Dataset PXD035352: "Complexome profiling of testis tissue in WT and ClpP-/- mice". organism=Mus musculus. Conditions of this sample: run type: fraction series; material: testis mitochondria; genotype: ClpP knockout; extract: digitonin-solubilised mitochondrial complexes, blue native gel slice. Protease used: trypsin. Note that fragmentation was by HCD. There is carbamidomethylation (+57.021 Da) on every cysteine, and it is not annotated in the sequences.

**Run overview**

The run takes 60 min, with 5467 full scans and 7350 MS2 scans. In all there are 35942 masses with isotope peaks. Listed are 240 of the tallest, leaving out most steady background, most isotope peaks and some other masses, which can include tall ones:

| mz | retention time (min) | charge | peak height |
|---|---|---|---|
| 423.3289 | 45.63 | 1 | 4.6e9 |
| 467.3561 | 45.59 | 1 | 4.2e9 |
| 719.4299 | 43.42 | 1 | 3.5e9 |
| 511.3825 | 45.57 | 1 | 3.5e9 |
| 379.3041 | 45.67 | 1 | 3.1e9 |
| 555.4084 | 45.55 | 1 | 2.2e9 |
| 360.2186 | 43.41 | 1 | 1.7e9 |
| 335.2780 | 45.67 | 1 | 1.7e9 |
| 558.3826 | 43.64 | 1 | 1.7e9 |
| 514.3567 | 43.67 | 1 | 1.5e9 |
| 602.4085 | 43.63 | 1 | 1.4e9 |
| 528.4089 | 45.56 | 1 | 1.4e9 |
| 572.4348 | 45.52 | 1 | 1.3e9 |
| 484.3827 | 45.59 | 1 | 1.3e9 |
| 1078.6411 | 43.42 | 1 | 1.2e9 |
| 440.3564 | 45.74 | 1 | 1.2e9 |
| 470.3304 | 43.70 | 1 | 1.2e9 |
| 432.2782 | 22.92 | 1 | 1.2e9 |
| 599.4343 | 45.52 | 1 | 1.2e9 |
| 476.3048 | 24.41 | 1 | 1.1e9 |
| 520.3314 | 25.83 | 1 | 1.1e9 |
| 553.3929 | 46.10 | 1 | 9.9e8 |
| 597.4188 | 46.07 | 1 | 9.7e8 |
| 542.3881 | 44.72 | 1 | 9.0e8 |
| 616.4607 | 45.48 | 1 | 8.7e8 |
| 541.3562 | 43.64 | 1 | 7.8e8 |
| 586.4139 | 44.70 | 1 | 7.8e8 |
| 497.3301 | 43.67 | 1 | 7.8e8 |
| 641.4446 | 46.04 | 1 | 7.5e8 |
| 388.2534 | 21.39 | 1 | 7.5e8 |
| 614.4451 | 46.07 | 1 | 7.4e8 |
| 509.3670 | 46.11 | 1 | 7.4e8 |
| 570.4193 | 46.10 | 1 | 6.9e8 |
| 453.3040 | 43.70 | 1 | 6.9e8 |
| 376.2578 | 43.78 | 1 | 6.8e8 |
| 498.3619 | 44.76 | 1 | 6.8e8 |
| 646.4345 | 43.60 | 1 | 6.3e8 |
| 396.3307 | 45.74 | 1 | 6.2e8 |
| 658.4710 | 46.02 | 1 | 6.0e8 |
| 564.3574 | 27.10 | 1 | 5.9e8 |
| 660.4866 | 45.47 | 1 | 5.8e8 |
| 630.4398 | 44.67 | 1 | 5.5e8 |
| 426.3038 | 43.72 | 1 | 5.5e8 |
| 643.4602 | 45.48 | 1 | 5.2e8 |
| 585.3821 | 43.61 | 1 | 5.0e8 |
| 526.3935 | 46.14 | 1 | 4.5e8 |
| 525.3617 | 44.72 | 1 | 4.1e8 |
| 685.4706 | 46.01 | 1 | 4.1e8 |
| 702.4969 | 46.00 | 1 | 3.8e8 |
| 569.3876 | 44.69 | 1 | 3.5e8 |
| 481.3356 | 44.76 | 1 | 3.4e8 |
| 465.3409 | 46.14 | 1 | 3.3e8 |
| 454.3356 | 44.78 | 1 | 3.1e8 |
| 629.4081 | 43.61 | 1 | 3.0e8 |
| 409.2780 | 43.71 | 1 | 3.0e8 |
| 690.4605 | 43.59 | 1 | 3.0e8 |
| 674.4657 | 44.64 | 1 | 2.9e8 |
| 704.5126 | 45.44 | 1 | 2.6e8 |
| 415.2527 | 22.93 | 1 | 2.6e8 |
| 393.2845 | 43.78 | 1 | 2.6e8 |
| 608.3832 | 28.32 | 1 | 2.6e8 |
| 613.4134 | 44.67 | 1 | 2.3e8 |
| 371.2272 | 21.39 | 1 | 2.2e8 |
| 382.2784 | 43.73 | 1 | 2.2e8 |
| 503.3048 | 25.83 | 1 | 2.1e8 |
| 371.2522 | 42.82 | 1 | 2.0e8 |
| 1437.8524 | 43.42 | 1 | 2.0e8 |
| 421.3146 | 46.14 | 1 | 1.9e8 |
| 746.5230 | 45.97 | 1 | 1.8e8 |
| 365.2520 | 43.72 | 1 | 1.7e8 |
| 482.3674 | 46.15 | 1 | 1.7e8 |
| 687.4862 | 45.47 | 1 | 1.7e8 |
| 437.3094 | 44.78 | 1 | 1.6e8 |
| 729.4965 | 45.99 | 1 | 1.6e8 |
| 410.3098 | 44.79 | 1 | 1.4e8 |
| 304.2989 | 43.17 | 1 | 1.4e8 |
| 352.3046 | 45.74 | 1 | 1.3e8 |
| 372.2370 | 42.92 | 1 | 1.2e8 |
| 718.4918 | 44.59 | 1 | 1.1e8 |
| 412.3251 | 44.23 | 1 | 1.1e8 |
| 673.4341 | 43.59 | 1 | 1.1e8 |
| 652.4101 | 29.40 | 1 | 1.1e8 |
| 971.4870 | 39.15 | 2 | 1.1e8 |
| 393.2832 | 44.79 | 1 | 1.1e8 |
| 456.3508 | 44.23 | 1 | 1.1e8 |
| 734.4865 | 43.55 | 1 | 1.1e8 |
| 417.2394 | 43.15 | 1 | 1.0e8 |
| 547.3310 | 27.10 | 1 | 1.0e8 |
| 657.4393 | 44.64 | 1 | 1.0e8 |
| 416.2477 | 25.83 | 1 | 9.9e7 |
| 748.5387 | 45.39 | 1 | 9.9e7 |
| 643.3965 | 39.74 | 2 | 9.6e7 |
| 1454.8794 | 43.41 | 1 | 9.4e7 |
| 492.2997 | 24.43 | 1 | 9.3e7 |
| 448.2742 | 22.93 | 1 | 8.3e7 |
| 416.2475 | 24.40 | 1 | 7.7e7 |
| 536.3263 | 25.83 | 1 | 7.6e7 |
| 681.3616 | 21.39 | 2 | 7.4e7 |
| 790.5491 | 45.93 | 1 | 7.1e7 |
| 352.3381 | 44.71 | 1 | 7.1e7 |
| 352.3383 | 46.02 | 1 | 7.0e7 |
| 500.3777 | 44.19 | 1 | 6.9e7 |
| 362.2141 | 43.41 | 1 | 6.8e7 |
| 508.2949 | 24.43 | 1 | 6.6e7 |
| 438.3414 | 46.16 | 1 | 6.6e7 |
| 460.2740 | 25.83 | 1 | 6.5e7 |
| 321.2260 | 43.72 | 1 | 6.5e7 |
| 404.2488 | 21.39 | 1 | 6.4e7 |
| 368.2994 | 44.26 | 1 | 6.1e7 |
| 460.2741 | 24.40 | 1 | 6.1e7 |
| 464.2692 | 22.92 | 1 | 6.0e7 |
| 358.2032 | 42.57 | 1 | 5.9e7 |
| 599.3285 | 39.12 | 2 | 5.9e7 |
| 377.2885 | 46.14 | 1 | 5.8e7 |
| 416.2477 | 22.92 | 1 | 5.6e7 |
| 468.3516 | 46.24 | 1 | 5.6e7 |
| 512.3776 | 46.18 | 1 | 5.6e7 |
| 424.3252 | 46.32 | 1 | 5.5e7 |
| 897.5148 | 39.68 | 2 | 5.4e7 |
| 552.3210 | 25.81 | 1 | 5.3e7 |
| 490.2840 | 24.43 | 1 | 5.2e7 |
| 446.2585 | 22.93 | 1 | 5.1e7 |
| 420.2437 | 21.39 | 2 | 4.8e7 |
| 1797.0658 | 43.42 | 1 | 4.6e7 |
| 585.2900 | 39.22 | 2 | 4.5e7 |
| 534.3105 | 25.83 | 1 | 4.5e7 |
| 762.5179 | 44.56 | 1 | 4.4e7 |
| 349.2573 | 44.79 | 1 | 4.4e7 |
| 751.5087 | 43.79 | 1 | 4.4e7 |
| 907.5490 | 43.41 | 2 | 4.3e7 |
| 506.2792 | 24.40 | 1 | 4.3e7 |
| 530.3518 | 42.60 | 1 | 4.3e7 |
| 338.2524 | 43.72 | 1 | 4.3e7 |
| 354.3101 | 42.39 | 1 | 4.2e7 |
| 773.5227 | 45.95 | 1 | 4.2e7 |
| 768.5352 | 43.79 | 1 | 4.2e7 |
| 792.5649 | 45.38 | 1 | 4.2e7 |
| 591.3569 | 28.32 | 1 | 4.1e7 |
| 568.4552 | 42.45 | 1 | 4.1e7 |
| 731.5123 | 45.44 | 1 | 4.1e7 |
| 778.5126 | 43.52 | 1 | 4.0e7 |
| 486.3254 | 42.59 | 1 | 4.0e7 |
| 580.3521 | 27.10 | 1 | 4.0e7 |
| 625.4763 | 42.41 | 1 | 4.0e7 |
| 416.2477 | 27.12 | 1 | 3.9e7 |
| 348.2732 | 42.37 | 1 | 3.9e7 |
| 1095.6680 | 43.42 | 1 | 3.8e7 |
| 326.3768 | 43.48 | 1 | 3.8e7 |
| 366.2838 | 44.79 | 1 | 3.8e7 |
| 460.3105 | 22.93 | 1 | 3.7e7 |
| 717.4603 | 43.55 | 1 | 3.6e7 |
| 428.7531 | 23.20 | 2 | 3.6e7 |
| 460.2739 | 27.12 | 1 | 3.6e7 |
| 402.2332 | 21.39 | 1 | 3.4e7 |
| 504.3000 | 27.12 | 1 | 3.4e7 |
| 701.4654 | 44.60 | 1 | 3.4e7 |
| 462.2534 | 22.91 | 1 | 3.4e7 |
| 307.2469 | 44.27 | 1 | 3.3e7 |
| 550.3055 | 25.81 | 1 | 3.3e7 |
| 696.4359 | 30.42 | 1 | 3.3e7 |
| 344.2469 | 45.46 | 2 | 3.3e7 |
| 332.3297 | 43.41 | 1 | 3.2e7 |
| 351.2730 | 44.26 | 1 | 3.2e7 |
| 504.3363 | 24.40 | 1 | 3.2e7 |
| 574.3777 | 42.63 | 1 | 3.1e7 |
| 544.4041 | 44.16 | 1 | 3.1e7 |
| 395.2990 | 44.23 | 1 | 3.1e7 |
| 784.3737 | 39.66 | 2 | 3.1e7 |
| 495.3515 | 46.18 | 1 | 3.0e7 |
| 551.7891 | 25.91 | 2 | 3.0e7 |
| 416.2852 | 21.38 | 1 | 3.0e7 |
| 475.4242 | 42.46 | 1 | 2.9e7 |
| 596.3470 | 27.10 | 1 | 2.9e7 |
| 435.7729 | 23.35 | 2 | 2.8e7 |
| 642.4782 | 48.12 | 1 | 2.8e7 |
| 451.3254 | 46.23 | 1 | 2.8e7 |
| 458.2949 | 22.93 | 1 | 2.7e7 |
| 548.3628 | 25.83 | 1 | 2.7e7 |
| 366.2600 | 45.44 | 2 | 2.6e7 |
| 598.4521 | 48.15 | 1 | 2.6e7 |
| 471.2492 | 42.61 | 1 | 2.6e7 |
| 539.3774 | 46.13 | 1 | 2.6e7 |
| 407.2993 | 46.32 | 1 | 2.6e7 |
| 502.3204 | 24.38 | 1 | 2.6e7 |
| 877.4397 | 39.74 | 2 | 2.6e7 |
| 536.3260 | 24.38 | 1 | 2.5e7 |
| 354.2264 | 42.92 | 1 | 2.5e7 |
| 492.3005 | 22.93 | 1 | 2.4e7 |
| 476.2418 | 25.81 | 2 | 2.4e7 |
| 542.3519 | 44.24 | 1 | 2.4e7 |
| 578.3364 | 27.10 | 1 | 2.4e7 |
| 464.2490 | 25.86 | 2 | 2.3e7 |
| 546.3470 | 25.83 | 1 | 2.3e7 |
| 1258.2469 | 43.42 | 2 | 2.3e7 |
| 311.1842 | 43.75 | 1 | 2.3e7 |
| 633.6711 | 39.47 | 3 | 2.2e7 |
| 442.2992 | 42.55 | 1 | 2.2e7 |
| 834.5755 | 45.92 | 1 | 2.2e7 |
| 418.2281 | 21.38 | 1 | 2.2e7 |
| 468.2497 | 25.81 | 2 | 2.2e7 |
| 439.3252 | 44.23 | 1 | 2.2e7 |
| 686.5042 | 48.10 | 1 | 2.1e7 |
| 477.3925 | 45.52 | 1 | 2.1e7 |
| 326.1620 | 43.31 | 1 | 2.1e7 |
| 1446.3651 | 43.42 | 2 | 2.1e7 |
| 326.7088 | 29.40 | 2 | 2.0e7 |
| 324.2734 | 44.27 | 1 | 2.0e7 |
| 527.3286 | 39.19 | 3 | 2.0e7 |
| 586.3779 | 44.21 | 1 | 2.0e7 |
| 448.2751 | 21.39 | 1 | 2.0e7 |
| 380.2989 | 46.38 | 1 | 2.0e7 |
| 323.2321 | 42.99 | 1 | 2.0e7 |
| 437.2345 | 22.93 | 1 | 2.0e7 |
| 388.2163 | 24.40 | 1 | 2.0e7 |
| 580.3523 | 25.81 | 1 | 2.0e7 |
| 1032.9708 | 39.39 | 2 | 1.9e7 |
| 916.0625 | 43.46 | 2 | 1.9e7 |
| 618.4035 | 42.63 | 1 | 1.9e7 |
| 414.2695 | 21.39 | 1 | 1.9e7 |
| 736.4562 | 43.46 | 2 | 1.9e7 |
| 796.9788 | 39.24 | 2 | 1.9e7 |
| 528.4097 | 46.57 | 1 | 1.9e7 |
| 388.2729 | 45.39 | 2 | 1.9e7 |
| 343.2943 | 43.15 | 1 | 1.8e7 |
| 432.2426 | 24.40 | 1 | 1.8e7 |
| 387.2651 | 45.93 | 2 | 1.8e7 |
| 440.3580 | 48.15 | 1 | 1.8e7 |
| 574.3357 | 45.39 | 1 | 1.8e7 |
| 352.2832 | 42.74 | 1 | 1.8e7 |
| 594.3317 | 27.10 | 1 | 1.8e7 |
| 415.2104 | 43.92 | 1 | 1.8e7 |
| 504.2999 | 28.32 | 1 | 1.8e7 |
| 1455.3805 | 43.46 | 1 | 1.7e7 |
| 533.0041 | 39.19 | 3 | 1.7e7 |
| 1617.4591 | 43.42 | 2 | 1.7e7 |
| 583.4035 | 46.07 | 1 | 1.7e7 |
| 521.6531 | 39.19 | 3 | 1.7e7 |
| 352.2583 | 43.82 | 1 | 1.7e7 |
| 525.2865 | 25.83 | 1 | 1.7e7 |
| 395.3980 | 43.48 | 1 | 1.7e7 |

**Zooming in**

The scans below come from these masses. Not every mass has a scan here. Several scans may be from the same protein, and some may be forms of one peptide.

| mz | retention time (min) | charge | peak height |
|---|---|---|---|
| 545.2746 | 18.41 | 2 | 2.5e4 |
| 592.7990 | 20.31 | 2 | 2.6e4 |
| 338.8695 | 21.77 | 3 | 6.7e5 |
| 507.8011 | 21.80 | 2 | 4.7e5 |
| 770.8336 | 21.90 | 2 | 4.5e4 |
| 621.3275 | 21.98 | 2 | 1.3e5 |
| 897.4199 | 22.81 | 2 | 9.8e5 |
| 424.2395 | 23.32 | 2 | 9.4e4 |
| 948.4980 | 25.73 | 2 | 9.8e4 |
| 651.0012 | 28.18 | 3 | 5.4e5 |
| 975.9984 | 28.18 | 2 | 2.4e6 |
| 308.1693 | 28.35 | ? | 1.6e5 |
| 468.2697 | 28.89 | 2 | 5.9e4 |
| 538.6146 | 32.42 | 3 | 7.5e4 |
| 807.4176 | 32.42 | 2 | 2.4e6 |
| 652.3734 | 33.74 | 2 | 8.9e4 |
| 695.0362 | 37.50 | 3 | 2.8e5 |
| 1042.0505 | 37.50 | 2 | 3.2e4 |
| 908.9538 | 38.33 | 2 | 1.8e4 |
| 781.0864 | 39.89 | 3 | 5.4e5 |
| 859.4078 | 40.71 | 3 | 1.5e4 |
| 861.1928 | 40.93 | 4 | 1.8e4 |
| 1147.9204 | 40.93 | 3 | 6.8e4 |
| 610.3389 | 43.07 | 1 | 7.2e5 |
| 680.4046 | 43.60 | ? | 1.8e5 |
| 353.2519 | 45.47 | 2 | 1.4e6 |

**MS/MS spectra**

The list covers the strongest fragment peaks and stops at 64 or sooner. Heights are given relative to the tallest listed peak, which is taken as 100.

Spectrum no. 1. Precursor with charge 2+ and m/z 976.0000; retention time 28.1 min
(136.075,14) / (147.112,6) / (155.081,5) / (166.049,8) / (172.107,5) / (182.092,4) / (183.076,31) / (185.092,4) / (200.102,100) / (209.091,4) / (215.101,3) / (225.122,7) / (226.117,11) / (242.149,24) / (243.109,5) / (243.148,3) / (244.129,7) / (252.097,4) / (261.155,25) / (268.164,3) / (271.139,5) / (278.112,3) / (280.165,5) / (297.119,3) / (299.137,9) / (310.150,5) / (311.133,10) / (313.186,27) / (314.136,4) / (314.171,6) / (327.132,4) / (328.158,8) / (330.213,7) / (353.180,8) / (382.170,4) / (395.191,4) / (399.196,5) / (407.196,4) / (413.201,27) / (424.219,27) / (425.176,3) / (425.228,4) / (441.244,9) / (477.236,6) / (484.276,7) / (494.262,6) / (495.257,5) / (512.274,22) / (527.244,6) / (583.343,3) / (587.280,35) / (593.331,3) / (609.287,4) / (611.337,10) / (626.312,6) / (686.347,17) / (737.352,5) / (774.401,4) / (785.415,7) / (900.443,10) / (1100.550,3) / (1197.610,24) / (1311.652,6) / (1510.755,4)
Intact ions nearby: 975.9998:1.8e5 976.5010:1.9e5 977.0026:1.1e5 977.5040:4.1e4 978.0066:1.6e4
Fragment annotation:
147.112,y1 +K
261.155,y2 +N
424.219,y3 +Y
587.280,y4 +Y
686.347,y5 +V
785.415,y6 +V
900.443,y7 +D
1100.550,y9 +SI
1197.610,y10 +P
1311.652,y11 +N
1510.755,y13 +AQ
200.102,b2 +AQ
313.186,b3 +I
441.244,b4 +Q
244.129,y2-NH3
182.092,b2-H2O
183.076,b2-NH3
495.257,b5-NH3
737.352,b7-NH3
172.107,a2
185.092,int. PS
215.101,int. DV
242.149,int. QI
243.109,int. QN
278.112,int. YN
299.137,int. YY-CO
314.171,int. DVV
327.132,int. YY
328.158,int. QAQ
413.201,int. PSID
477.236,int. DVVY
611.337,int. PSIDVV
136.075,imm. Y
ID: AQIQAQNPSIDVVYYNK (99%)

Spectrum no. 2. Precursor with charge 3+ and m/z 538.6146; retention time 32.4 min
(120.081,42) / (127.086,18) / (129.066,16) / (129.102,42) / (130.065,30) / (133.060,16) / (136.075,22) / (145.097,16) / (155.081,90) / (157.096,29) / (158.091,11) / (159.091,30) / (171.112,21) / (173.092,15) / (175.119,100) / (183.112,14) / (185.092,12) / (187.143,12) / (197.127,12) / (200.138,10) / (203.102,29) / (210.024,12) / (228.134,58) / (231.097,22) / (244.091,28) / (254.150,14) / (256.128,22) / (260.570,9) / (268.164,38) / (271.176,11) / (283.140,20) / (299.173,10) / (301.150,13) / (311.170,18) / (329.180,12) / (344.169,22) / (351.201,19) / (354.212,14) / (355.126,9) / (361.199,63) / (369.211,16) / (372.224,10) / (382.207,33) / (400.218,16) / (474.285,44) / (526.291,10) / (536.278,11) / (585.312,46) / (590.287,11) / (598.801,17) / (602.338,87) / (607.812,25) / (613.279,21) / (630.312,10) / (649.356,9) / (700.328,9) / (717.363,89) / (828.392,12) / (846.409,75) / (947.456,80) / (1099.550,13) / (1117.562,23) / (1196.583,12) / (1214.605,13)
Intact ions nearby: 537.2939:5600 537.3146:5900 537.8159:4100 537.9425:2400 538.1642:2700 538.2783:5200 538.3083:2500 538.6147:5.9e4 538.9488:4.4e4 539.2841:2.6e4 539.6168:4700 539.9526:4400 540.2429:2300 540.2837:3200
Fragment annotation:
175.119,y1 +R
361.199,y2 +W
474.285,y3 +L
602.338,y4 +Q
717.363,y5 +D
846.409,y6 +E
947.456,y7 +T
1117.562,y9 +GL
1214.605,y10 +P
607.812,y10^2+
129.066,b2 +AG
228.134,b3 +V
299.173,b4 +A
400.218,b5 +T
158.091,y1-NH3
344.169,y2-NH3
585.312,y4-NH3
828.392,y6-H2O
1099.550,y9-H2O
598.801,y10-H2O^2+
382.207,b5-H2O
536.278,b7-H2O
200.138,a3
271.176,a4
372.224,a5
127.086,int. PG-CO
129.102,int. GV-CO
145.097,int. AT-CO
155.081,int. PG
157.096,int. GV
171.112,int. VA
173.092,int. AT
203.102,int. TE-CO
231.097,int. TE
244.091,int. DQ
256.128,int. TPG
268.164,int. PGL
329.180,int. GVAT
369.211,int. VATP
613.279,int. PGLTED
159.091,imm. W
ID: AGVATPGLTEDQLWR (99%)

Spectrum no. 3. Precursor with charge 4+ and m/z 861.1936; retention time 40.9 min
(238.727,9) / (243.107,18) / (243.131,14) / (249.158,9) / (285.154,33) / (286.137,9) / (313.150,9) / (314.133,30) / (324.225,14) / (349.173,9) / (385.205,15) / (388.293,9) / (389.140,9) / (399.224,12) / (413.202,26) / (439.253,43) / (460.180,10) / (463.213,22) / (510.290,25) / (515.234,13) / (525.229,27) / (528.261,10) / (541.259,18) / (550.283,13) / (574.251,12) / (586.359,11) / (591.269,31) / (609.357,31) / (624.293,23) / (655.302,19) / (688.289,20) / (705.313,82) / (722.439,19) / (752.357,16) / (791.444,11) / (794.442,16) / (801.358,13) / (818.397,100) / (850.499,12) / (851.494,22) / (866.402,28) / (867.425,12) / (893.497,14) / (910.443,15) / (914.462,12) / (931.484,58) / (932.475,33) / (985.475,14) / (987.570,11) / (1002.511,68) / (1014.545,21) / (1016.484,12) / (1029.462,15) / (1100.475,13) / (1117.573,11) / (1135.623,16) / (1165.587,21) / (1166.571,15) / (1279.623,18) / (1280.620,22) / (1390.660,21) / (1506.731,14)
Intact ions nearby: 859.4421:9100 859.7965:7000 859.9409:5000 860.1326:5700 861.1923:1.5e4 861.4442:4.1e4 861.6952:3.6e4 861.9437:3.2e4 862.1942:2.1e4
Fragment annotation:
349.173,y3 +DSK
463.213,y4 +N
591.269,y5 +Q
705.313,y6 +N
818.397,y7 +L
931.484,y8 +I
1002.511,y9 +A
1165.587,y10 +Y
1279.623,y11 +N
1506.731,y13 +VQ
910.443,y16^2+ +PSE
285.154,b3 +GVQ
794.442,b8
893.497,b9 +V
1135.623,b11 +LE
574.251,y5-NH3
688.289,y6-NH3
801.358,y7-NH3
914.462,y8-NH3
1390.660,y12-NH3
243.107,int. QN
243.131,int. LE
286.137,int. DAV
314.133,int. PSE
324.225,int. PLL
399.224,int. LDAV
413.202,int. PSEV
439.253,int. PLLD
510.290,int. PLLDA
525.229,int. PNPSE
541.259,int. PSEVQ
609.357,int. PLLDAV
624.293,int. PNPSEV
655.302,int. PSEVQN
1280.620,y11 isotope
ID: GVQPLLDAVLEYLPNPSEVQNYAILNQNDSK (99%)

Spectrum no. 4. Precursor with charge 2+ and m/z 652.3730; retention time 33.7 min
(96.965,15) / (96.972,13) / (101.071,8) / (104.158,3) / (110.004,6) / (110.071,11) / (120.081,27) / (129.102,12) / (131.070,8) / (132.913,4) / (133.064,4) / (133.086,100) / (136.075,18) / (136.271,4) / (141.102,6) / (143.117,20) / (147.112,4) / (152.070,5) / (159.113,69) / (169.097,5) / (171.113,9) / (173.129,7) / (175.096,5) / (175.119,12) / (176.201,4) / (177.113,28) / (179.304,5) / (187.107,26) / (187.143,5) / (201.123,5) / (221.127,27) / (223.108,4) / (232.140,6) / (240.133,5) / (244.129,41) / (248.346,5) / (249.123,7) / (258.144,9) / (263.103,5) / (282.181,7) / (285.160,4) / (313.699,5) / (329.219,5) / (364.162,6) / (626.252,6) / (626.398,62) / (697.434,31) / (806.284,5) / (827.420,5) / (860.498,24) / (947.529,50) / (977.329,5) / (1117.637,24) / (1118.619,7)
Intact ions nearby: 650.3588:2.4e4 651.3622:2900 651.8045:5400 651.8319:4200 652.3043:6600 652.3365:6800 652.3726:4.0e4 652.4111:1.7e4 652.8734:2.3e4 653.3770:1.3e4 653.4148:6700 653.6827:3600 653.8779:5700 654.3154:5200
Fragment annotation:
175.119,y1 +R
232.140,y2 +G
626.398,y6
313.699,y6^2+
697.434,y7 +A
860.498,y8 +Y
947.529,y9 +S
1117.637,y11 +GL
187.107,b2 +SV
244.129,b3 +G
169.097,b2-H2O
159.113,a2
143.117,int. GL-CO
171.113,int. GL
173.129,int. LS-CO
201.123,int. LS
240.133,int. APA
258.144,int. GLS
282.181,int. PAL
136.075,imm. Y
ID: SVGLSYAPALLGR (99%)

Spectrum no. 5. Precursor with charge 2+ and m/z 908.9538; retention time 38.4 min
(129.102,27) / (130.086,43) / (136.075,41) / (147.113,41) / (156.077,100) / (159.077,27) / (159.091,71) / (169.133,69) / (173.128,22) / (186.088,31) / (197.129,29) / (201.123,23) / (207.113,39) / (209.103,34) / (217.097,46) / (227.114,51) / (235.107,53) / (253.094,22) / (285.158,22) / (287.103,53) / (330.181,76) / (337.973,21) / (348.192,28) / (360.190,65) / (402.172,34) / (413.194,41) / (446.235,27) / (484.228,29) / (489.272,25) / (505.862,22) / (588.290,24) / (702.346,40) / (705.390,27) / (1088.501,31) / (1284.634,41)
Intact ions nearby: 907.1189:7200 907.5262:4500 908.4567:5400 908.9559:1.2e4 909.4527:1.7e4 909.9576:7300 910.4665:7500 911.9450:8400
Fragment annotation:
156.077,y1 +H
227.114,y2 +A
413.194,y3 +W
484.228,y4 +A
1088.501,y9
1284.634,y11 +PV
235.107,b2 +FS
348.192,b3 +I
209.103,y2-H2O
217.097,b2-H2O
330.181,b3-H2O
207.113,a2
169.133,int. PV-CO
173.128,int. SI-CO
186.088,int. AN
197.129,int. PV
201.123,int. SI
360.190,int. PVY
702.346,int. PVYVEN
136.075,imm. Y
159.091,imm. W
ID: FSIANPVYVENVAWAH (99%)

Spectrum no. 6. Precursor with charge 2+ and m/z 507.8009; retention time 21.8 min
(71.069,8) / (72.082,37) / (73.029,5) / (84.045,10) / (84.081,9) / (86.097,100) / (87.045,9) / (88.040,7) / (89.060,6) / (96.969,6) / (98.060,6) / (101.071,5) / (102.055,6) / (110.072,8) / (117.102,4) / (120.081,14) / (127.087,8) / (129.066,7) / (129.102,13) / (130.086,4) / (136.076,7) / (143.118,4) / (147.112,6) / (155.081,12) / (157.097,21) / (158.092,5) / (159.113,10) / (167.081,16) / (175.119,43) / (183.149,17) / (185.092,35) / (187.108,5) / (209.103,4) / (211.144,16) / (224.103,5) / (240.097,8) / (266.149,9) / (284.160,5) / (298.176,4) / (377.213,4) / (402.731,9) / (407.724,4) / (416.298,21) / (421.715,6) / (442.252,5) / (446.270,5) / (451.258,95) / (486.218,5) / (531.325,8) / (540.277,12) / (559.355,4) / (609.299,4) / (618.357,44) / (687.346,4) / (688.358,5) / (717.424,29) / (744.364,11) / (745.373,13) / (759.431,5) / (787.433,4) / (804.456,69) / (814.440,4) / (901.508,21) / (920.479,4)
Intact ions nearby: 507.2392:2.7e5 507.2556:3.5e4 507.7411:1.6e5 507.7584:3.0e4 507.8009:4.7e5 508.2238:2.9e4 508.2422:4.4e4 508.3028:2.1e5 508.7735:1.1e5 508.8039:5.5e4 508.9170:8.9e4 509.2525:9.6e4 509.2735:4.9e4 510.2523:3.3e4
Fragment annotation:
175.119,y1 +R
416.298,y3 +LK
531.325,y4 +D
618.357,y5 +S
717.424,y6 +V
804.456,y7 +S
402.731,y7^2+
901.508,y8 +P
451.258,y8^2+
211.144,b2 +IP
298.176,b3 +S
158.092,y1-NH3
787.433,y7-NH3
442.252,y8-H2O^2+
183.149,a2
157.097,int. PS-CO
159.113,int. SV-CO
167.081,int. PS-H2O
185.092,int. PS
187.108,int. SV
266.149,int. PSV-H2O
284.160,int. PSV
486.218,int. PSVSD
72.082,imm. V
84.081,imm. K-NH3
86.097,imm. L/I
88.040,imm. D
ID: IPSVSDLKR (99%)

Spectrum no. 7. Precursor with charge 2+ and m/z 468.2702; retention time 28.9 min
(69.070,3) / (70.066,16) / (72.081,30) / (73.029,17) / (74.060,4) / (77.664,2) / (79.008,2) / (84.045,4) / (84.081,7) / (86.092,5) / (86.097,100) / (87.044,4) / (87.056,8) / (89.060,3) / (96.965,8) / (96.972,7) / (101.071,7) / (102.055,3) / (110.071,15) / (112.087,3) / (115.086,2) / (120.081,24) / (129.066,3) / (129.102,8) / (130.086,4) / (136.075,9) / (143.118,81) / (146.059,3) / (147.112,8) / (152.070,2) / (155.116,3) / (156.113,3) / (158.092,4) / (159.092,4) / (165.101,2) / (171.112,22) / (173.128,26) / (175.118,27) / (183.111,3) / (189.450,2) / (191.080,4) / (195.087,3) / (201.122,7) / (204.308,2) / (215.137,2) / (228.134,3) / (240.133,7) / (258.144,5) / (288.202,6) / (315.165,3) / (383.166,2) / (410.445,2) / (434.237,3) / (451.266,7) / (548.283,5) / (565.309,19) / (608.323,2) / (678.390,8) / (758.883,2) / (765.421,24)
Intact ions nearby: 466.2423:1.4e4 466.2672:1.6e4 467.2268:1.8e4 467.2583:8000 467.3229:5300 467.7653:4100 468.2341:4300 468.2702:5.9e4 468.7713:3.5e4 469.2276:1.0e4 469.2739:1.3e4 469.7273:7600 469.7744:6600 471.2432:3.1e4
Fragment annotation:
175.118,y1 +R
288.202,y2 +I
451.266,y3 +Y
565.309,y4 +N
678.390,y5 +L
765.421,y6 +S
171.112,b2 +GL
258.144,b3 +S
158.092,y1-NH3
434.237,y3-NH3
548.283,y4-NH3
240.133,b3-H2O
143.118,a2
173.128,int. LS-CO
183.111,int. LS-H2O
201.122,int. LS
228.134,int. LN
315.165,int. SLN
86.097,imm. L/I
87.056,imm. N
112.087,imm. R-NH3
136.075,imm. Y
ID: GLSLNYIR (99%)

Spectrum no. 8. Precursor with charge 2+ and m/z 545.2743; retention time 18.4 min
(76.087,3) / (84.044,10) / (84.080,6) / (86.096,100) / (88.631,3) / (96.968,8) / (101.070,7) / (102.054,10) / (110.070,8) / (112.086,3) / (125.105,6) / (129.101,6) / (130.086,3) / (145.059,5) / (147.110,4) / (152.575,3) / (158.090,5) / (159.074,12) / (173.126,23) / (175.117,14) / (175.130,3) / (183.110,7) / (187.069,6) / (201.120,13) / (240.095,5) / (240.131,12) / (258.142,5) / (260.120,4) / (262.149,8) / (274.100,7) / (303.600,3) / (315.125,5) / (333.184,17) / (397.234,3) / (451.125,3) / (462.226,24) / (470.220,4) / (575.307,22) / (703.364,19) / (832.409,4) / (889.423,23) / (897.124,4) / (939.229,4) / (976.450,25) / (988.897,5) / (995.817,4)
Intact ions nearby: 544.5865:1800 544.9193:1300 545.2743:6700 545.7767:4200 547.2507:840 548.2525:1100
Fragment annotation:
175.117,y1 +R
262.149,y2 +S
333.184,y3 +A
462.226,y4 +E
575.307,y5 +L
703.364,y6 +Q
832.409,y7 +E
889.423,y8 +G
976.450,y9 +S
201.120,b2 +LS
258.142,b3 +G
158.090,y1-NH3
183.110,b2-H2O
240.131,b3-H2O
173.126,a2
145.059,int. SG
159.074,int. AS
187.069,int. GE
274.100,int. SGE
315.125,int. GEQ
84.044,imm. E-H2O
86.096,imm. L/I
101.070,imm. Q
102.054,imm. E
112.086,imm. R-NH3
ID: LSGEQLEASR (90%)

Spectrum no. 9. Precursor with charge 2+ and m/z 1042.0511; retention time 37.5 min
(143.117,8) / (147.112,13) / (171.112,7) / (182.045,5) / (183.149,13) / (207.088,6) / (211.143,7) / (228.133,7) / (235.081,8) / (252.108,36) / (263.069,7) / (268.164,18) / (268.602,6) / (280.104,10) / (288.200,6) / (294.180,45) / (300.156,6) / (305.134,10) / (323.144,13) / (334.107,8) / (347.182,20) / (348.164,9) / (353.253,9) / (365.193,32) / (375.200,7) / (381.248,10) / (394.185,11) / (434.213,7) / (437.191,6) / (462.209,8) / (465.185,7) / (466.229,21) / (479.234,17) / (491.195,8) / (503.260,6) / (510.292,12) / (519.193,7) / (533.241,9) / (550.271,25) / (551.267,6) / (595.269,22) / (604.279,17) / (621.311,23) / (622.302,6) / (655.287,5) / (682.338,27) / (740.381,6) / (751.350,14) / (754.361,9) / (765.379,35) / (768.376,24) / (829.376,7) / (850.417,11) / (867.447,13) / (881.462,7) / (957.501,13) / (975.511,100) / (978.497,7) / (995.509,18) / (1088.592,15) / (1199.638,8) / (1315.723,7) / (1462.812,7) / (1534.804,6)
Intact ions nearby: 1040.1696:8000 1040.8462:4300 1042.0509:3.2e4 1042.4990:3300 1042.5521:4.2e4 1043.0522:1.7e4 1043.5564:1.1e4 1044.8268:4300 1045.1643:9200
Fragment annotation:
147.112,y1 +K
294.180,y2 +F
466.229,y4 +GD
595.269,y5 +E
765.379,y7 +GL
975.511,y9 +PI
1088.592,y10 +I
1315.723,y12 +VQ
228.133,b2 +LN
365.193,b3 +H
479.234,b4 +N
550.271,b5 +A
621.311,b6 +A
768.376,b7 +F
867.447,b8 +V
995.509,b9 +Q
957.501,y9-H2O
1199.638,y11-NH3
347.182,b3-H2O
348.164,b3-NH3
462.209,b4-NH3
533.241,b5-NH3
604.279,b6-NH3
751.350,b7-NH3
850.417,b8-NH3
740.381,a7
143.117,int. IG-CO
171.112,int. IG
183.149,int. IP-CO
211.143,int. IP
252.108,int. NH
268.164,int. PIG
300.156,int. GLE
323.144,int. HNA
375.200,int. FVQ
381.248,int. IPIG
394.185,int. HNAA
437.191,int. NHNA
510.292,int. PIGLE
ID: LNHNAAFVQIPIGLEGDFK (98%)

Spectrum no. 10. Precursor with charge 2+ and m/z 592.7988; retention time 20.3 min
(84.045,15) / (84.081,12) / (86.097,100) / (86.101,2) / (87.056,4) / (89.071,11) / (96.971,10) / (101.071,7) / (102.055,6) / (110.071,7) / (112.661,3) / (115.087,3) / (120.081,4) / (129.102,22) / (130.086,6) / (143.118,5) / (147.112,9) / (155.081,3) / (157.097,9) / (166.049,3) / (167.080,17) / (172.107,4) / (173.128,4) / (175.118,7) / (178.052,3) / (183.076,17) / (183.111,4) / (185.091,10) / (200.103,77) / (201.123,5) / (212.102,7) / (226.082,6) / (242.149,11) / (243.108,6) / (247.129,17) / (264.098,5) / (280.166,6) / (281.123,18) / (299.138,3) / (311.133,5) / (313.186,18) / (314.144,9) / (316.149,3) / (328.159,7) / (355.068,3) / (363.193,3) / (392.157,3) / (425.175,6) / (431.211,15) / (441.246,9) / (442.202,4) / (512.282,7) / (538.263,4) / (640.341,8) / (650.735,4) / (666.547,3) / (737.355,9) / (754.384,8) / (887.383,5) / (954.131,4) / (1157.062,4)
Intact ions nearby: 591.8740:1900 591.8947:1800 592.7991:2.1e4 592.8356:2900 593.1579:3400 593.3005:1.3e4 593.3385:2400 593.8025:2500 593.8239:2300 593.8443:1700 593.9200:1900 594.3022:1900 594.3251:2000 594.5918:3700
Compared with scan 1, the neutral mass is about 766.40 Da lighter. Recurring here: that scan's b2, b3 and b4. Moved by the same mass: that scan's y10 to 431.211 (y4 here).
Fragment annotation:
247.129,y2 +ID
431.211,y4 +PS
200.103,b2 +AQ
313.186,b3 +I
441.246,b4 +Q
512.282,b5 +A
640.341,b6 +Q
754.384,b7 +N
316.149,y3-H2O
183.076,b2-NH3
737.355,b7-NH3
172.107,a2
157.097,int. PS-CO
167.080,int. PS-H2O
173.128,int. SI-CO
183.111,int. SI-H2O
185.091,int. PS
201.123,int. SI
212.102,int. NP
242.149,int. QI
243.108,int. QN
314.144,int. AQN
328.159,int. QAQ
442.202,int. QAQN
84.045,imm. Q-NH3
86.097,imm. L/I
87.056,imm. N
101.071,imm. Q
ID: AQIQAQNPSID (99%)

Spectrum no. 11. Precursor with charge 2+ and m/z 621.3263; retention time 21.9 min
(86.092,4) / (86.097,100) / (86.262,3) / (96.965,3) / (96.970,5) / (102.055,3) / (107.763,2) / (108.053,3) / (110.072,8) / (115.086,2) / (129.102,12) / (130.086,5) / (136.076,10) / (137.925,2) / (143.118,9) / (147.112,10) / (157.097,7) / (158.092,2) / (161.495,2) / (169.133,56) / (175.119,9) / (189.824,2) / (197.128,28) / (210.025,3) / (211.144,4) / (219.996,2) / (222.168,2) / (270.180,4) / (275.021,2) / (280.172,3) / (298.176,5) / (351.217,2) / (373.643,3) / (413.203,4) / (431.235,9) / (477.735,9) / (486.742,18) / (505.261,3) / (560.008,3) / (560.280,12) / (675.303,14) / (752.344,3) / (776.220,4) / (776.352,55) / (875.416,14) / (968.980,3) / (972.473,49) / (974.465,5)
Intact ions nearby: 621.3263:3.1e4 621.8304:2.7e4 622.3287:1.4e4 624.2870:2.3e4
Fragment annotation:
175.119,y1 +R
431.235,y4 +AGQ
560.280,y5 +E
675.303,y6 +D
776.352,y7 +T
875.416,y8 +V
972.473,y9 +P
486.742,y9^2+
157.097,b2 +VG
270.180,b3 +I
158.092,y1-NH3
477.735,y9-H2O^2+
129.102,a2
169.133,int. PV-CO
197.128,int. PV
211.144,int. IP
298.176,int. PVT
413.203,int. PVTD
86.097,imm. L/I
102.055,imm. E
ID: VGIPVTDEAGQR (99%)

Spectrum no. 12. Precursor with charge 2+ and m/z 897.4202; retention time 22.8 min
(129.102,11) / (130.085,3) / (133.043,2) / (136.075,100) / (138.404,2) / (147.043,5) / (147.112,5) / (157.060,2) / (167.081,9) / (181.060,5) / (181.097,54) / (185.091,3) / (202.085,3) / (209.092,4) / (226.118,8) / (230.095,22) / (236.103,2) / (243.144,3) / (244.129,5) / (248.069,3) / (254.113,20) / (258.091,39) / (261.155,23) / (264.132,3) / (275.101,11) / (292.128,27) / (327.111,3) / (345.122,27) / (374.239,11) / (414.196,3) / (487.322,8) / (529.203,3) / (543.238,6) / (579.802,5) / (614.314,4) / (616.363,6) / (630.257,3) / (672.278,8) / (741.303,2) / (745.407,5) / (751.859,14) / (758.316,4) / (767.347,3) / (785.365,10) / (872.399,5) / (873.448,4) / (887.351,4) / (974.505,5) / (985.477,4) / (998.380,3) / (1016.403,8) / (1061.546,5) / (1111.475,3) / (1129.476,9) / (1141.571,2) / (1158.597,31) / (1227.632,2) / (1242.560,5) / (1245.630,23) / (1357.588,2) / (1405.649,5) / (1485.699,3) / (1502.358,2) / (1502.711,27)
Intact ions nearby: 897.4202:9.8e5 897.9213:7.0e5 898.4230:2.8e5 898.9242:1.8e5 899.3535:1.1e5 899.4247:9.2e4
Fragment annotation:
147.112,y1 +K
261.155,y2 +N
374.239,y3 +I
487.322,y4 +L
616.363,y5 +E
745.407,y6 +E
974.505,y8 +TQ
1061.546,y9 +S
1158.597,y10 +P
579.802,y10^2+
1245.630,y11 +S
1405.649,y12 +C
1502.711,y13 +P
751.859,y13^2+
292.128,b2 +YQ
129.102,y1-H2O
130.085,y1-NH3
243.144,y2-H2O
244.129,y2-NH3
1141.571,y10-NH3
614.314,y11-H2O^2+
275.101,b2-NH3
264.132,a2
167.081,int. SP-H2O
185.091,int. SP
226.118,int. QP
230.095,int. PC-CO
248.069,int. CS
258.091,int. PC
327.111,int. PCS-H2O
345.122,int. PCS
414.196,int. PSTQ
529.203,int. PCSPS
543.238,int. PSTQE
630.257,int. PCSPST
672.278,int. PSTQEE
133.043,imm. C(cam)
136.075,imm. Y
ID: YQPCSPSTQEELINK (99%)

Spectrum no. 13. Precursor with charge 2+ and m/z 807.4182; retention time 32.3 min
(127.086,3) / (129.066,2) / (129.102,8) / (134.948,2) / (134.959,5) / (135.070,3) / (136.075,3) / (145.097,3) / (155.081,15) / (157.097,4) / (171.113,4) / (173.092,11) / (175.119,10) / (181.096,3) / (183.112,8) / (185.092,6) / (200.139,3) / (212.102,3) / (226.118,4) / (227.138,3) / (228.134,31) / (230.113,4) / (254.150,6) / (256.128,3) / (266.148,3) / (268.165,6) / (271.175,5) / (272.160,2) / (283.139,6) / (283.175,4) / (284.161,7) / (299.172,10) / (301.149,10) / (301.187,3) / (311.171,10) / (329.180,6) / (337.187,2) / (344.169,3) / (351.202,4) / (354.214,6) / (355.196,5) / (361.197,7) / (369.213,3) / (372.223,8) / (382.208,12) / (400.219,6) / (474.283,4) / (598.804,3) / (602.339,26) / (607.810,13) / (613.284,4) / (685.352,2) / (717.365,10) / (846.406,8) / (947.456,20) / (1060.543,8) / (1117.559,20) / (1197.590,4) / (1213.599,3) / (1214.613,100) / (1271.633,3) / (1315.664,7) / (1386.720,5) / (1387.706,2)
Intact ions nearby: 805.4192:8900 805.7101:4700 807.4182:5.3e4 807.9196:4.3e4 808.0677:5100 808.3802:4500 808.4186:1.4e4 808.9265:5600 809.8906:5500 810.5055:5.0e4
The same neutral mass as scan 2, at another charge and at about the same time. Recurring here: that scan's y3, y4, y5, y6, y7, y9, y10 and y10^2+.
Fragment annotation:
175.119,y1 +R
361.197,y2 +W
474.283,y3 +L
602.339,y4 +Q
717.365,y5 +D
846.406,y6 +E
947.456,y7 +T
1060.543,y8 +L
1117.559,y9 +G
1214.613,y10 +P
607.810,y10^2+
1315.664,y11 +T
129.066,b2 +AG
228.134,b3 +V
299.172,b4 +A
400.219,b5 +T
344.169,y2-NH3
1197.590,y10-NH3
598.804,y10-H2O^2+
382.208,b5-H2O
200.139,a3
271.175,a4
372.223,a5
127.086,int. PG-CO
129.102,int. GV-CO
145.097,int. AT-CO
155.081,int. PG
157.097,int. GV
171.113,int. VA
173.092,int. AT
254.150,int. VAT-H2O
256.128,int. TPG
268.165,int. PGL
272.160,int. VAT
329.180,int. GVAT
369.213,int. VATP
613.284,int. PGLTED
ID: AGVATPGLTEDQLWR (99%)

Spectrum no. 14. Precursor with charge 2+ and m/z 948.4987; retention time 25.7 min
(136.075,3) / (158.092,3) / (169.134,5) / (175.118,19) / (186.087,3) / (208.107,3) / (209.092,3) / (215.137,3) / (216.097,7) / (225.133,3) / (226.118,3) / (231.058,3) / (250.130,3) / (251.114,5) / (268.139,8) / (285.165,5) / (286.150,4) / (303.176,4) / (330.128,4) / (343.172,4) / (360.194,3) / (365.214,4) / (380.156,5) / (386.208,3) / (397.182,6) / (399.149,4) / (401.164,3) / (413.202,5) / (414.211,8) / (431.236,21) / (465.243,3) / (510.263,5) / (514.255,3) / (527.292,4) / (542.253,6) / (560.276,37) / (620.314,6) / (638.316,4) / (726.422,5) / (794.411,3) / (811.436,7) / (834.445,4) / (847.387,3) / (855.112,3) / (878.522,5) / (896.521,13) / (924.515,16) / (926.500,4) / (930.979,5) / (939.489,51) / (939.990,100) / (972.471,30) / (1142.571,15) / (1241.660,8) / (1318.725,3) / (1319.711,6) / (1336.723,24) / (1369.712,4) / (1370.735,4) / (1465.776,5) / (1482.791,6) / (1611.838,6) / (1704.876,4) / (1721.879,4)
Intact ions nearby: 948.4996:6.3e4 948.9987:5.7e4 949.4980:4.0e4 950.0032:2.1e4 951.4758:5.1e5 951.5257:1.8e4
Relative to scan 11, this peptide measures about 654.34 Da heavier. Recurring here: that scan's y1, y4, y5 and y9. Shifted by that mass: that scan's b2 to 811.436 (b7 here), b3 to 924.515 (b8 here).
Fragment annotation:
175.118,y1 +R
303.176,y2 +Q
360.194,y3 +G
431.236,y4 +A
560.276,y5 +E
972.471,y9
1142.571,y11 +GI
1241.660,y12 +V
1369.712,y13 +Q
1482.791,y14 +L
1611.838,y15 +E
285.165,b2 +QR
414.211,b3 +E
527.292,b4 +L
811.436,b7 +QVG
924.515,b8 +I
1336.723,b12
1465.776,b13 +E
1721.879,b16 +AGQ
158.092,y1-NH3
286.150,y2-NH3
343.172,y3-NH3
268.139,b2-NH3
397.182,b3-NH3
510.263,b4-NH3
638.316,b5-NH3
794.411,b7-NH3
1318.725,b12-H2O
1319.711,b12-NH3
1704.876,b16-NH3
386.208,a3
939.489,p-H2O^2+
939.990,p-NH3^2+
186.087,int. GQ
413.202,int. PVTD
ID: QRELQVGIPVTDEAGQR (99%)

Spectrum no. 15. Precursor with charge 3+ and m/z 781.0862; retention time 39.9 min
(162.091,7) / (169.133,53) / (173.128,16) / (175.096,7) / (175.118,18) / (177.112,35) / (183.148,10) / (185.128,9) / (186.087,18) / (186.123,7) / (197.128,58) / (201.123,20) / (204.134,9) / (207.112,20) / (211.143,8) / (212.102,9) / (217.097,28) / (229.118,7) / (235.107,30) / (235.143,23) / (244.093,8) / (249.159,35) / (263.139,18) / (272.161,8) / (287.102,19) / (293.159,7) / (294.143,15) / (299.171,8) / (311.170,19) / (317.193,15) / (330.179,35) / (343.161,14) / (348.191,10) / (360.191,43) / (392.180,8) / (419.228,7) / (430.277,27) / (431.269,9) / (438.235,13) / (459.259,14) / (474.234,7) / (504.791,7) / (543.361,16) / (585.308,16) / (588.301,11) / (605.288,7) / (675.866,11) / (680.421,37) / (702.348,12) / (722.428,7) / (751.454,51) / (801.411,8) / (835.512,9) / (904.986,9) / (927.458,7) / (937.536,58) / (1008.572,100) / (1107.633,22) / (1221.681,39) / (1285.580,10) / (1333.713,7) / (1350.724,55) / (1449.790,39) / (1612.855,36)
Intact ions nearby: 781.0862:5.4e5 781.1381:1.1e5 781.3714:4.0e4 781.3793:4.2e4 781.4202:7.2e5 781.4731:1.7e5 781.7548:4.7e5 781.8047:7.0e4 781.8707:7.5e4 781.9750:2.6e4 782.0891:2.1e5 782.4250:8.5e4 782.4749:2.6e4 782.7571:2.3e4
Against scan 5, the neutral mass is about 524.34 Da heavier. Recurring here: scan 5's b2 and b3. Shifted by that mass: that scan's y1 to 680.421 (y6 here), y2 to 751.454 (y7 here), y3 to 937.536 (y8 here), y4 to 1008.572 (y9 here), y9 to 1612.855 (y14 here).
Fragment annotation:
175.118,y1 +R
317.193,y3 +AA
430.277,y4 +L
543.361,y5 +I
680.421,y6 +H
751.454,y7 +A
937.536,y8 +W
1008.572,y9 +A
504.791,y9^2+
1107.633,y10 +V
1221.681,y11 +N
1350.724,y12 +E
675.866,y12^2+
1449.790,y13 +V
1612.855,y14 +Y
904.986,y16^2+ +PV
235.107,b2 +FS
348.191,b3 +I
419.228,b4 +A
217.097,b2-H2O
330.179,b3-H2O
207.112,a2
169.133,int. PV-CO
173.128,int. SI-CO
185.128,int. IA
186.087,int. AN
197.128,int. PV
201.123,int. SI
212.102,int. NP
229.118,int. VE
235.143,int. VY-CO
244.093,int. EN
263.139,int. VY
272.161,int. SIA
299.171,int. IAN
311.170,int. NPV
343.161,int. VEN
360.191,int. PVY
392.180,int. YVE
459.259,int. PVYV
474.234,int. NPVY
588.301,int. PVYVE
702.348,int. PVYVEN
ID: FSIANPVYVENVAWAHILAAR (99%)

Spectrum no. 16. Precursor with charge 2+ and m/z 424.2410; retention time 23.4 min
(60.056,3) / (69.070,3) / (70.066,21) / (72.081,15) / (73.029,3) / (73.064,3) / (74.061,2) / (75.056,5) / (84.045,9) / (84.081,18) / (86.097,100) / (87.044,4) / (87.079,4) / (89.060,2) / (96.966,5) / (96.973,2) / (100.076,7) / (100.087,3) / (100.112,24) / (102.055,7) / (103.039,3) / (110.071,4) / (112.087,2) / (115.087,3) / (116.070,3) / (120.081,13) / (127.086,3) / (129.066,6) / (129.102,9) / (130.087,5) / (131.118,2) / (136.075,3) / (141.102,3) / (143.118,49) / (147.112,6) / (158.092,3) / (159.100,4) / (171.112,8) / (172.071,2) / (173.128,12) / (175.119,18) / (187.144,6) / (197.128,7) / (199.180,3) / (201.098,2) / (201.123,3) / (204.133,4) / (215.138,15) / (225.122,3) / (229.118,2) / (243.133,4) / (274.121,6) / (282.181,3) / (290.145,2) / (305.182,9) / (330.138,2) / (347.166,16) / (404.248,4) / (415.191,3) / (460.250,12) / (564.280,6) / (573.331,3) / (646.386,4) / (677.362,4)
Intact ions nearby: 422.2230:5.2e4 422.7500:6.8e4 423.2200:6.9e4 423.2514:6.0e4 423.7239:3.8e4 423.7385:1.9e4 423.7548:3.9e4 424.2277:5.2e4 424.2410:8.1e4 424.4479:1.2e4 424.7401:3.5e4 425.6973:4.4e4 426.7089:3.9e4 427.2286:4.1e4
Fragment annotation:
147.112,y1 +K
204.133,y2 +G
305.182,y3 +T
404.248,y4 +V
564.280,y5 +C
677.362,y6 +L
171.112,b2 +GI
129.102,y1-H2O
130.087,y1-NH3
143.118,a2
173.128,int. VT-CO
201.123,int. VT
274.121,int. LC
72.081,imm. V
74.061,imm. T
84.081,imm. K-NH3
86.097,imm. L/I
ID: GILCVTGK (99%)

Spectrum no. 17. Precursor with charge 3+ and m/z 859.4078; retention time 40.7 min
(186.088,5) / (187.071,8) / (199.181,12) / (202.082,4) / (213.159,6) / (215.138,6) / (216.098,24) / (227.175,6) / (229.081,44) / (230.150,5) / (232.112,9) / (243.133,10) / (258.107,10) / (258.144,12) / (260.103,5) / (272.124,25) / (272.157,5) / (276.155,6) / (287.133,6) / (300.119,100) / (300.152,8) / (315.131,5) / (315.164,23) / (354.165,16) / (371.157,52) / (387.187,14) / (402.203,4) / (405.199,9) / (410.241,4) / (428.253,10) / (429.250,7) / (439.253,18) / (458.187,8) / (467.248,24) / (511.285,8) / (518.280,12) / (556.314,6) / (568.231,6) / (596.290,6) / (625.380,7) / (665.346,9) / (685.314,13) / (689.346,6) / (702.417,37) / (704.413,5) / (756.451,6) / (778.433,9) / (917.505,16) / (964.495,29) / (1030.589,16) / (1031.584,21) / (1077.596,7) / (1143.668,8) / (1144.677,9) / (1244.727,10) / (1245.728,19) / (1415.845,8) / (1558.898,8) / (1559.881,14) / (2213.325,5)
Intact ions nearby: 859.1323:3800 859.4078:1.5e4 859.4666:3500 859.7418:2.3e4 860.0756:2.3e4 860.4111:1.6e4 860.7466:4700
Fragment annotation:
276.155,y2 +EK
405.199,y3 +E
518.280,y4 +L
665.346,y5 +F
778.433,y6 +L
964.495,y8 +GE
354.165,b3 +[Gln->pyro-Glu]-QEL
467.248,b4 +I
596.290,b5 +E
258.144,y2-H2O
387.187,y3-H2O
439.253,a4
ID: [Gln->pyro-Glu]-QELIECVANSDEQLGELFLEEK (90%)

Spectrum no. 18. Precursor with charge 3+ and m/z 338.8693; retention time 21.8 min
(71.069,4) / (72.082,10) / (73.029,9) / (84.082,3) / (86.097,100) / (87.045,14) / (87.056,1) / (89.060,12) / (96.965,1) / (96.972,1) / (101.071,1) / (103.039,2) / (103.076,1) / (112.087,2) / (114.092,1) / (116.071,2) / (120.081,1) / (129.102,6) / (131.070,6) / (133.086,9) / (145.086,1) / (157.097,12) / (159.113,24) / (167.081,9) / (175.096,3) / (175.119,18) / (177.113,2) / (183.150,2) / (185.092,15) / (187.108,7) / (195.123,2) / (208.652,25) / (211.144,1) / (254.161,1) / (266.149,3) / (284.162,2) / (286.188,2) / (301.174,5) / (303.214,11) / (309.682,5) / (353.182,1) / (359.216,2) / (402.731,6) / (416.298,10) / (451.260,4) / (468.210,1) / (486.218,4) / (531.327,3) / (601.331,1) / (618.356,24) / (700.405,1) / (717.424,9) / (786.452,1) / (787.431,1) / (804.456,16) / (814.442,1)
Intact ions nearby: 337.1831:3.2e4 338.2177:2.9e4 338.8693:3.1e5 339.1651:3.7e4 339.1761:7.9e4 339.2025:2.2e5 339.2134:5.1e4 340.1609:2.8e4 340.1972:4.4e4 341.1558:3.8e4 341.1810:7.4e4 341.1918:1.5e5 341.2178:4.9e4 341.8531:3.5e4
Same neutral mass as scan 6, at another charge and at about the same time. The peaks in common include scan 6's y1, y3, y4, y5, y6, y7, y7^2+ and y8^2+.
Fragment annotation:
175.119,y1 +R
303.214,y2 +K
416.298,y3 +L
208.652,y3^2+
531.327,y4 +D
618.356,y5 +S
309.682,y5^2+
717.424,y6 +V
359.216,y6^2+
804.456,y7 +S
402.731,y7^2+
451.260,y8^2+ +P
301.174,y8^3+
211.144,b2 +IP
286.188,y2-NH3
601.331,y5-NH3
700.405,y6-NH3
786.452,y7-H2O
787.431,y7-NH3
183.150,a2
157.097,int. PS-CO
159.113,int. SV-CO
167.081,int. PS-H2O
185.092,int. PS
187.108,int. SV
266.149,int. PSV-H2O
284.162,int. PSV
486.218,int. PSVSD
72.082,imm. V
84.082,imm. K-NH3
86.097,imm. L/I
112.087,imm. R-NH3
ID: IPSVSDLKR (99%)

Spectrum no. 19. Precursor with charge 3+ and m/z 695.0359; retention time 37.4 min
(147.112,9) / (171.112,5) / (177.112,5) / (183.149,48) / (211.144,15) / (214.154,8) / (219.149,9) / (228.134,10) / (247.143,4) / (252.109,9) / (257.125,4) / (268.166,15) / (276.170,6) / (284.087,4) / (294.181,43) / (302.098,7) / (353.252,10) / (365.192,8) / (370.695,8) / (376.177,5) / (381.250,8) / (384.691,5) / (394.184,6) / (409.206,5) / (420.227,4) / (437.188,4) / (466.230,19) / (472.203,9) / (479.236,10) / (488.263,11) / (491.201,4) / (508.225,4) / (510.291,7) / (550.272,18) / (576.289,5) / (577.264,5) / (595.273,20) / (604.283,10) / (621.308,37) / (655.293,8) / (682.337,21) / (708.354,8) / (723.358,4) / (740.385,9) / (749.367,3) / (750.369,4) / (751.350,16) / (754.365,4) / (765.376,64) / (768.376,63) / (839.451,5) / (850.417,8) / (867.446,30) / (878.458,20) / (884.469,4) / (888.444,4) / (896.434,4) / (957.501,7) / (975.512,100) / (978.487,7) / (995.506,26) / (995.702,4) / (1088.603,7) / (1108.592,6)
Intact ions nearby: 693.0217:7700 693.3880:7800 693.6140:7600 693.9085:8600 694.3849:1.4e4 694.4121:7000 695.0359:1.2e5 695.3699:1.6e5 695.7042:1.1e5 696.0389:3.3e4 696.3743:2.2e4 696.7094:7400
The same neutral mass as scan 9, at another charge and at about the same time. Shared peaks include that scan's b9, y1, y2, y4, y5, y7, y9 and y10.
Fragment annotation:
147.112,y1 +K
294.181,y2 +F
409.206,y3 +D
466.230,y4 +G
595.273,y5 +E
708.354,y6 +L
765.376,y7 +G
878.458,y8 +I
975.512,y9 +P
488.263,y9^2+
1088.603,y10 +I
228.134,b2 +LN
365.192,b3 +H
479.236,b4 +N
550.272,b5 +A
621.308,b6 +A
768.376,b7 +F
384.691,b7^2+
867.446,b8 +V
995.506,b9 +Q
1108.592,b10 +I
276.170,y2-H2O
577.264,y5-H2O
957.501,y9-H2O
604.283,b6-NH3
750.369,b7-H2O
751.350,b7-NH3
376.177,b7-NH3^2+
850.417,b8-NH3
978.487,b9-NH3
740.385,a7
839.451,a8
171.112,int. IG
183.149,int. IP-CO
211.144,int. IP
219.149,int. FV-CO
247.143,int. FV
252.109,int. NH
257.125,int. NAA
268.166,int. PIG
284.087,int. EGD-H2O
302.098,int. EGD
381.250,int. IPIG
394.184,int. HNAA
437.188,int. NHNA
510.291,int. PIGLE
ID: LNHNAAFVQIPIGLEGDFK (99%)

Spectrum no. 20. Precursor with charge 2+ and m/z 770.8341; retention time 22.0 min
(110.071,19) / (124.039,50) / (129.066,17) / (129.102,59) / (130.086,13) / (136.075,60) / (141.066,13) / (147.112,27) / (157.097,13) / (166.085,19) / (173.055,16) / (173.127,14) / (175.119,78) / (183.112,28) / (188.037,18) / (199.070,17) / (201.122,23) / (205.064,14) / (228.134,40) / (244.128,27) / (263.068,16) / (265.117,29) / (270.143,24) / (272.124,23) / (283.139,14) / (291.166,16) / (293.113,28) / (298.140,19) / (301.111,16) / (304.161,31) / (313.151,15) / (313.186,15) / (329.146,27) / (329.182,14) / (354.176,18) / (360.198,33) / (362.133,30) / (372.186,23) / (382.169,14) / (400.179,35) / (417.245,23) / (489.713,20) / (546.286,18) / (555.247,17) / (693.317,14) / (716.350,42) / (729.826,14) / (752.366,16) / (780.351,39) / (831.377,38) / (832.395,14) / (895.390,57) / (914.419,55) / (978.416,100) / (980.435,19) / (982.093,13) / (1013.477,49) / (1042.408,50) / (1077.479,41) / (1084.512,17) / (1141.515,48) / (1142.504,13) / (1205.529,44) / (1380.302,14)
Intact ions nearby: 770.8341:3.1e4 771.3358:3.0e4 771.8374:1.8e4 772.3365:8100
Fragment annotation:
175.119,y1 +R
304.161,y2 +E
417.245,y3 +L
546.286,y4 +E
693.317,y5 +M[Oxidation]
780.351,y6 +S
895.390,y7 +D
1042.408,y8 +M[Oxidation]
173.055,b2 +DG
272.124,b3 +V
329.146,b4 +G
400.179,b5 +A
831.377,y7-CH4SO
978.416,y8-CH4SO
1077.479,y9-CH4SO
382.169,b5-H2O
244.128,a3
372.186,a5
228.134,int. VGA
ID: DGVGAVM[Oxidation]DSM[Oxidation]ELER (99%)

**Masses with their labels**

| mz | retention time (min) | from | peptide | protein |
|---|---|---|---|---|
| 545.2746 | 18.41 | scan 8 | LSGEQLEASR | Sfxn3 |
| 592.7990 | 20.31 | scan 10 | AQIQAQNPSID | Sfxn3 |
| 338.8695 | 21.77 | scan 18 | IPSVSDLKR | Gfm1 |
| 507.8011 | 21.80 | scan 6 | IPSVSDLKR | Gfm1 |
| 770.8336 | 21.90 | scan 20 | DGVGAVM[Oxidation]DSM[Oxidation]ELER | Gfm1 |
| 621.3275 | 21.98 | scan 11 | VGIPVTDEAGQR | Sfxn3 |
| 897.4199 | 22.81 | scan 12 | YQPCSPSTQEELINK | Gfm1 |
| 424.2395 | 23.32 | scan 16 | GILCVTGK | Hsd3b1 |
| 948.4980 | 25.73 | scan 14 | QRELQVGIPVTDEAGQR | Sfxn3 |
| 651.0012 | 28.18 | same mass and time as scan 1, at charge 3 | AQIQAQNPSIDVVYYNK | Sfxn3 |
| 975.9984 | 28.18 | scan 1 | AQIQAQNPSIDVVYYNK | Sfxn3 |
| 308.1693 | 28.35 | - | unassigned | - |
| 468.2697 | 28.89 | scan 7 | GLSLNYIR | Slc25a16 |
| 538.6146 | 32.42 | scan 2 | AGVATPGLTEDQLWR | Sfxn3 |
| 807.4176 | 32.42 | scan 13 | AGVATPGLTEDQLWR | Sfxn3 |
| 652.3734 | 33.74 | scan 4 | SVGLSYAPALLGR | Slc25a16 |
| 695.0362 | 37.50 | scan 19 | LNHNAAFVQIPIGLEGDFK | Gfm1 |
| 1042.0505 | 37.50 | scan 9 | LNHNAAFVQIPIGLEGDFK | Gfm1 |
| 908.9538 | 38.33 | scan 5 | FSIANPVYVENVAWAH | Hsd3b1 |
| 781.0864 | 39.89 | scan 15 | FSIANPVYVENVAWAHILAAR | Hsd3b1 |
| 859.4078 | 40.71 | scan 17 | [Gln->pyro-Glu]-QELIECVANSDEQLGELFLEEK | Gfm1 |
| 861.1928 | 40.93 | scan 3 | GVQPLLDAVLEYLPNPSEVQNYAILNQNDSK | Gfm1 |
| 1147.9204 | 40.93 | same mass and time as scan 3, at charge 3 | GVQPLLDAVLEYLPNPSEVQNYAILNQNDSK | Gfm1 |
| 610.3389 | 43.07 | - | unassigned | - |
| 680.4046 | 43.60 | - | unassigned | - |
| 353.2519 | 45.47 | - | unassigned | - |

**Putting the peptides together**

- Scans 1, 2, 8, 10, 11, 13 and 14: 6 peptides of Sideroflexin-3 (Sfxn3, Q91V61). These scans cover residues 38-47, 55-69, 197-213 and 303-319 of its 321 residues.
- Scans 3, 6, 9, 12, 17, 18, 19 and 20: 6 peptides of Elongation factor G, mitochondrial (Gfm1, Q8K0D5). These scans cover residues 84-97, 195-213, 252-282, 306-336 and 720-734 of its 751 residues.
- Scans 4 and 7: 2 peptides of Solute carrier family 25 member 16 (Slc25a16, Q8C0K5). These scans cover residues 215-227 and 303-310 of its 332 residues.
- Scans 5, 15 and 16: 3 peptides of 3 beta-hydroxysteroid dehydrogenase/Delta 5-->4-isomerase type 1 (Hsd3b1, P24815). These scans cover residues 210-238 of its 373 residues.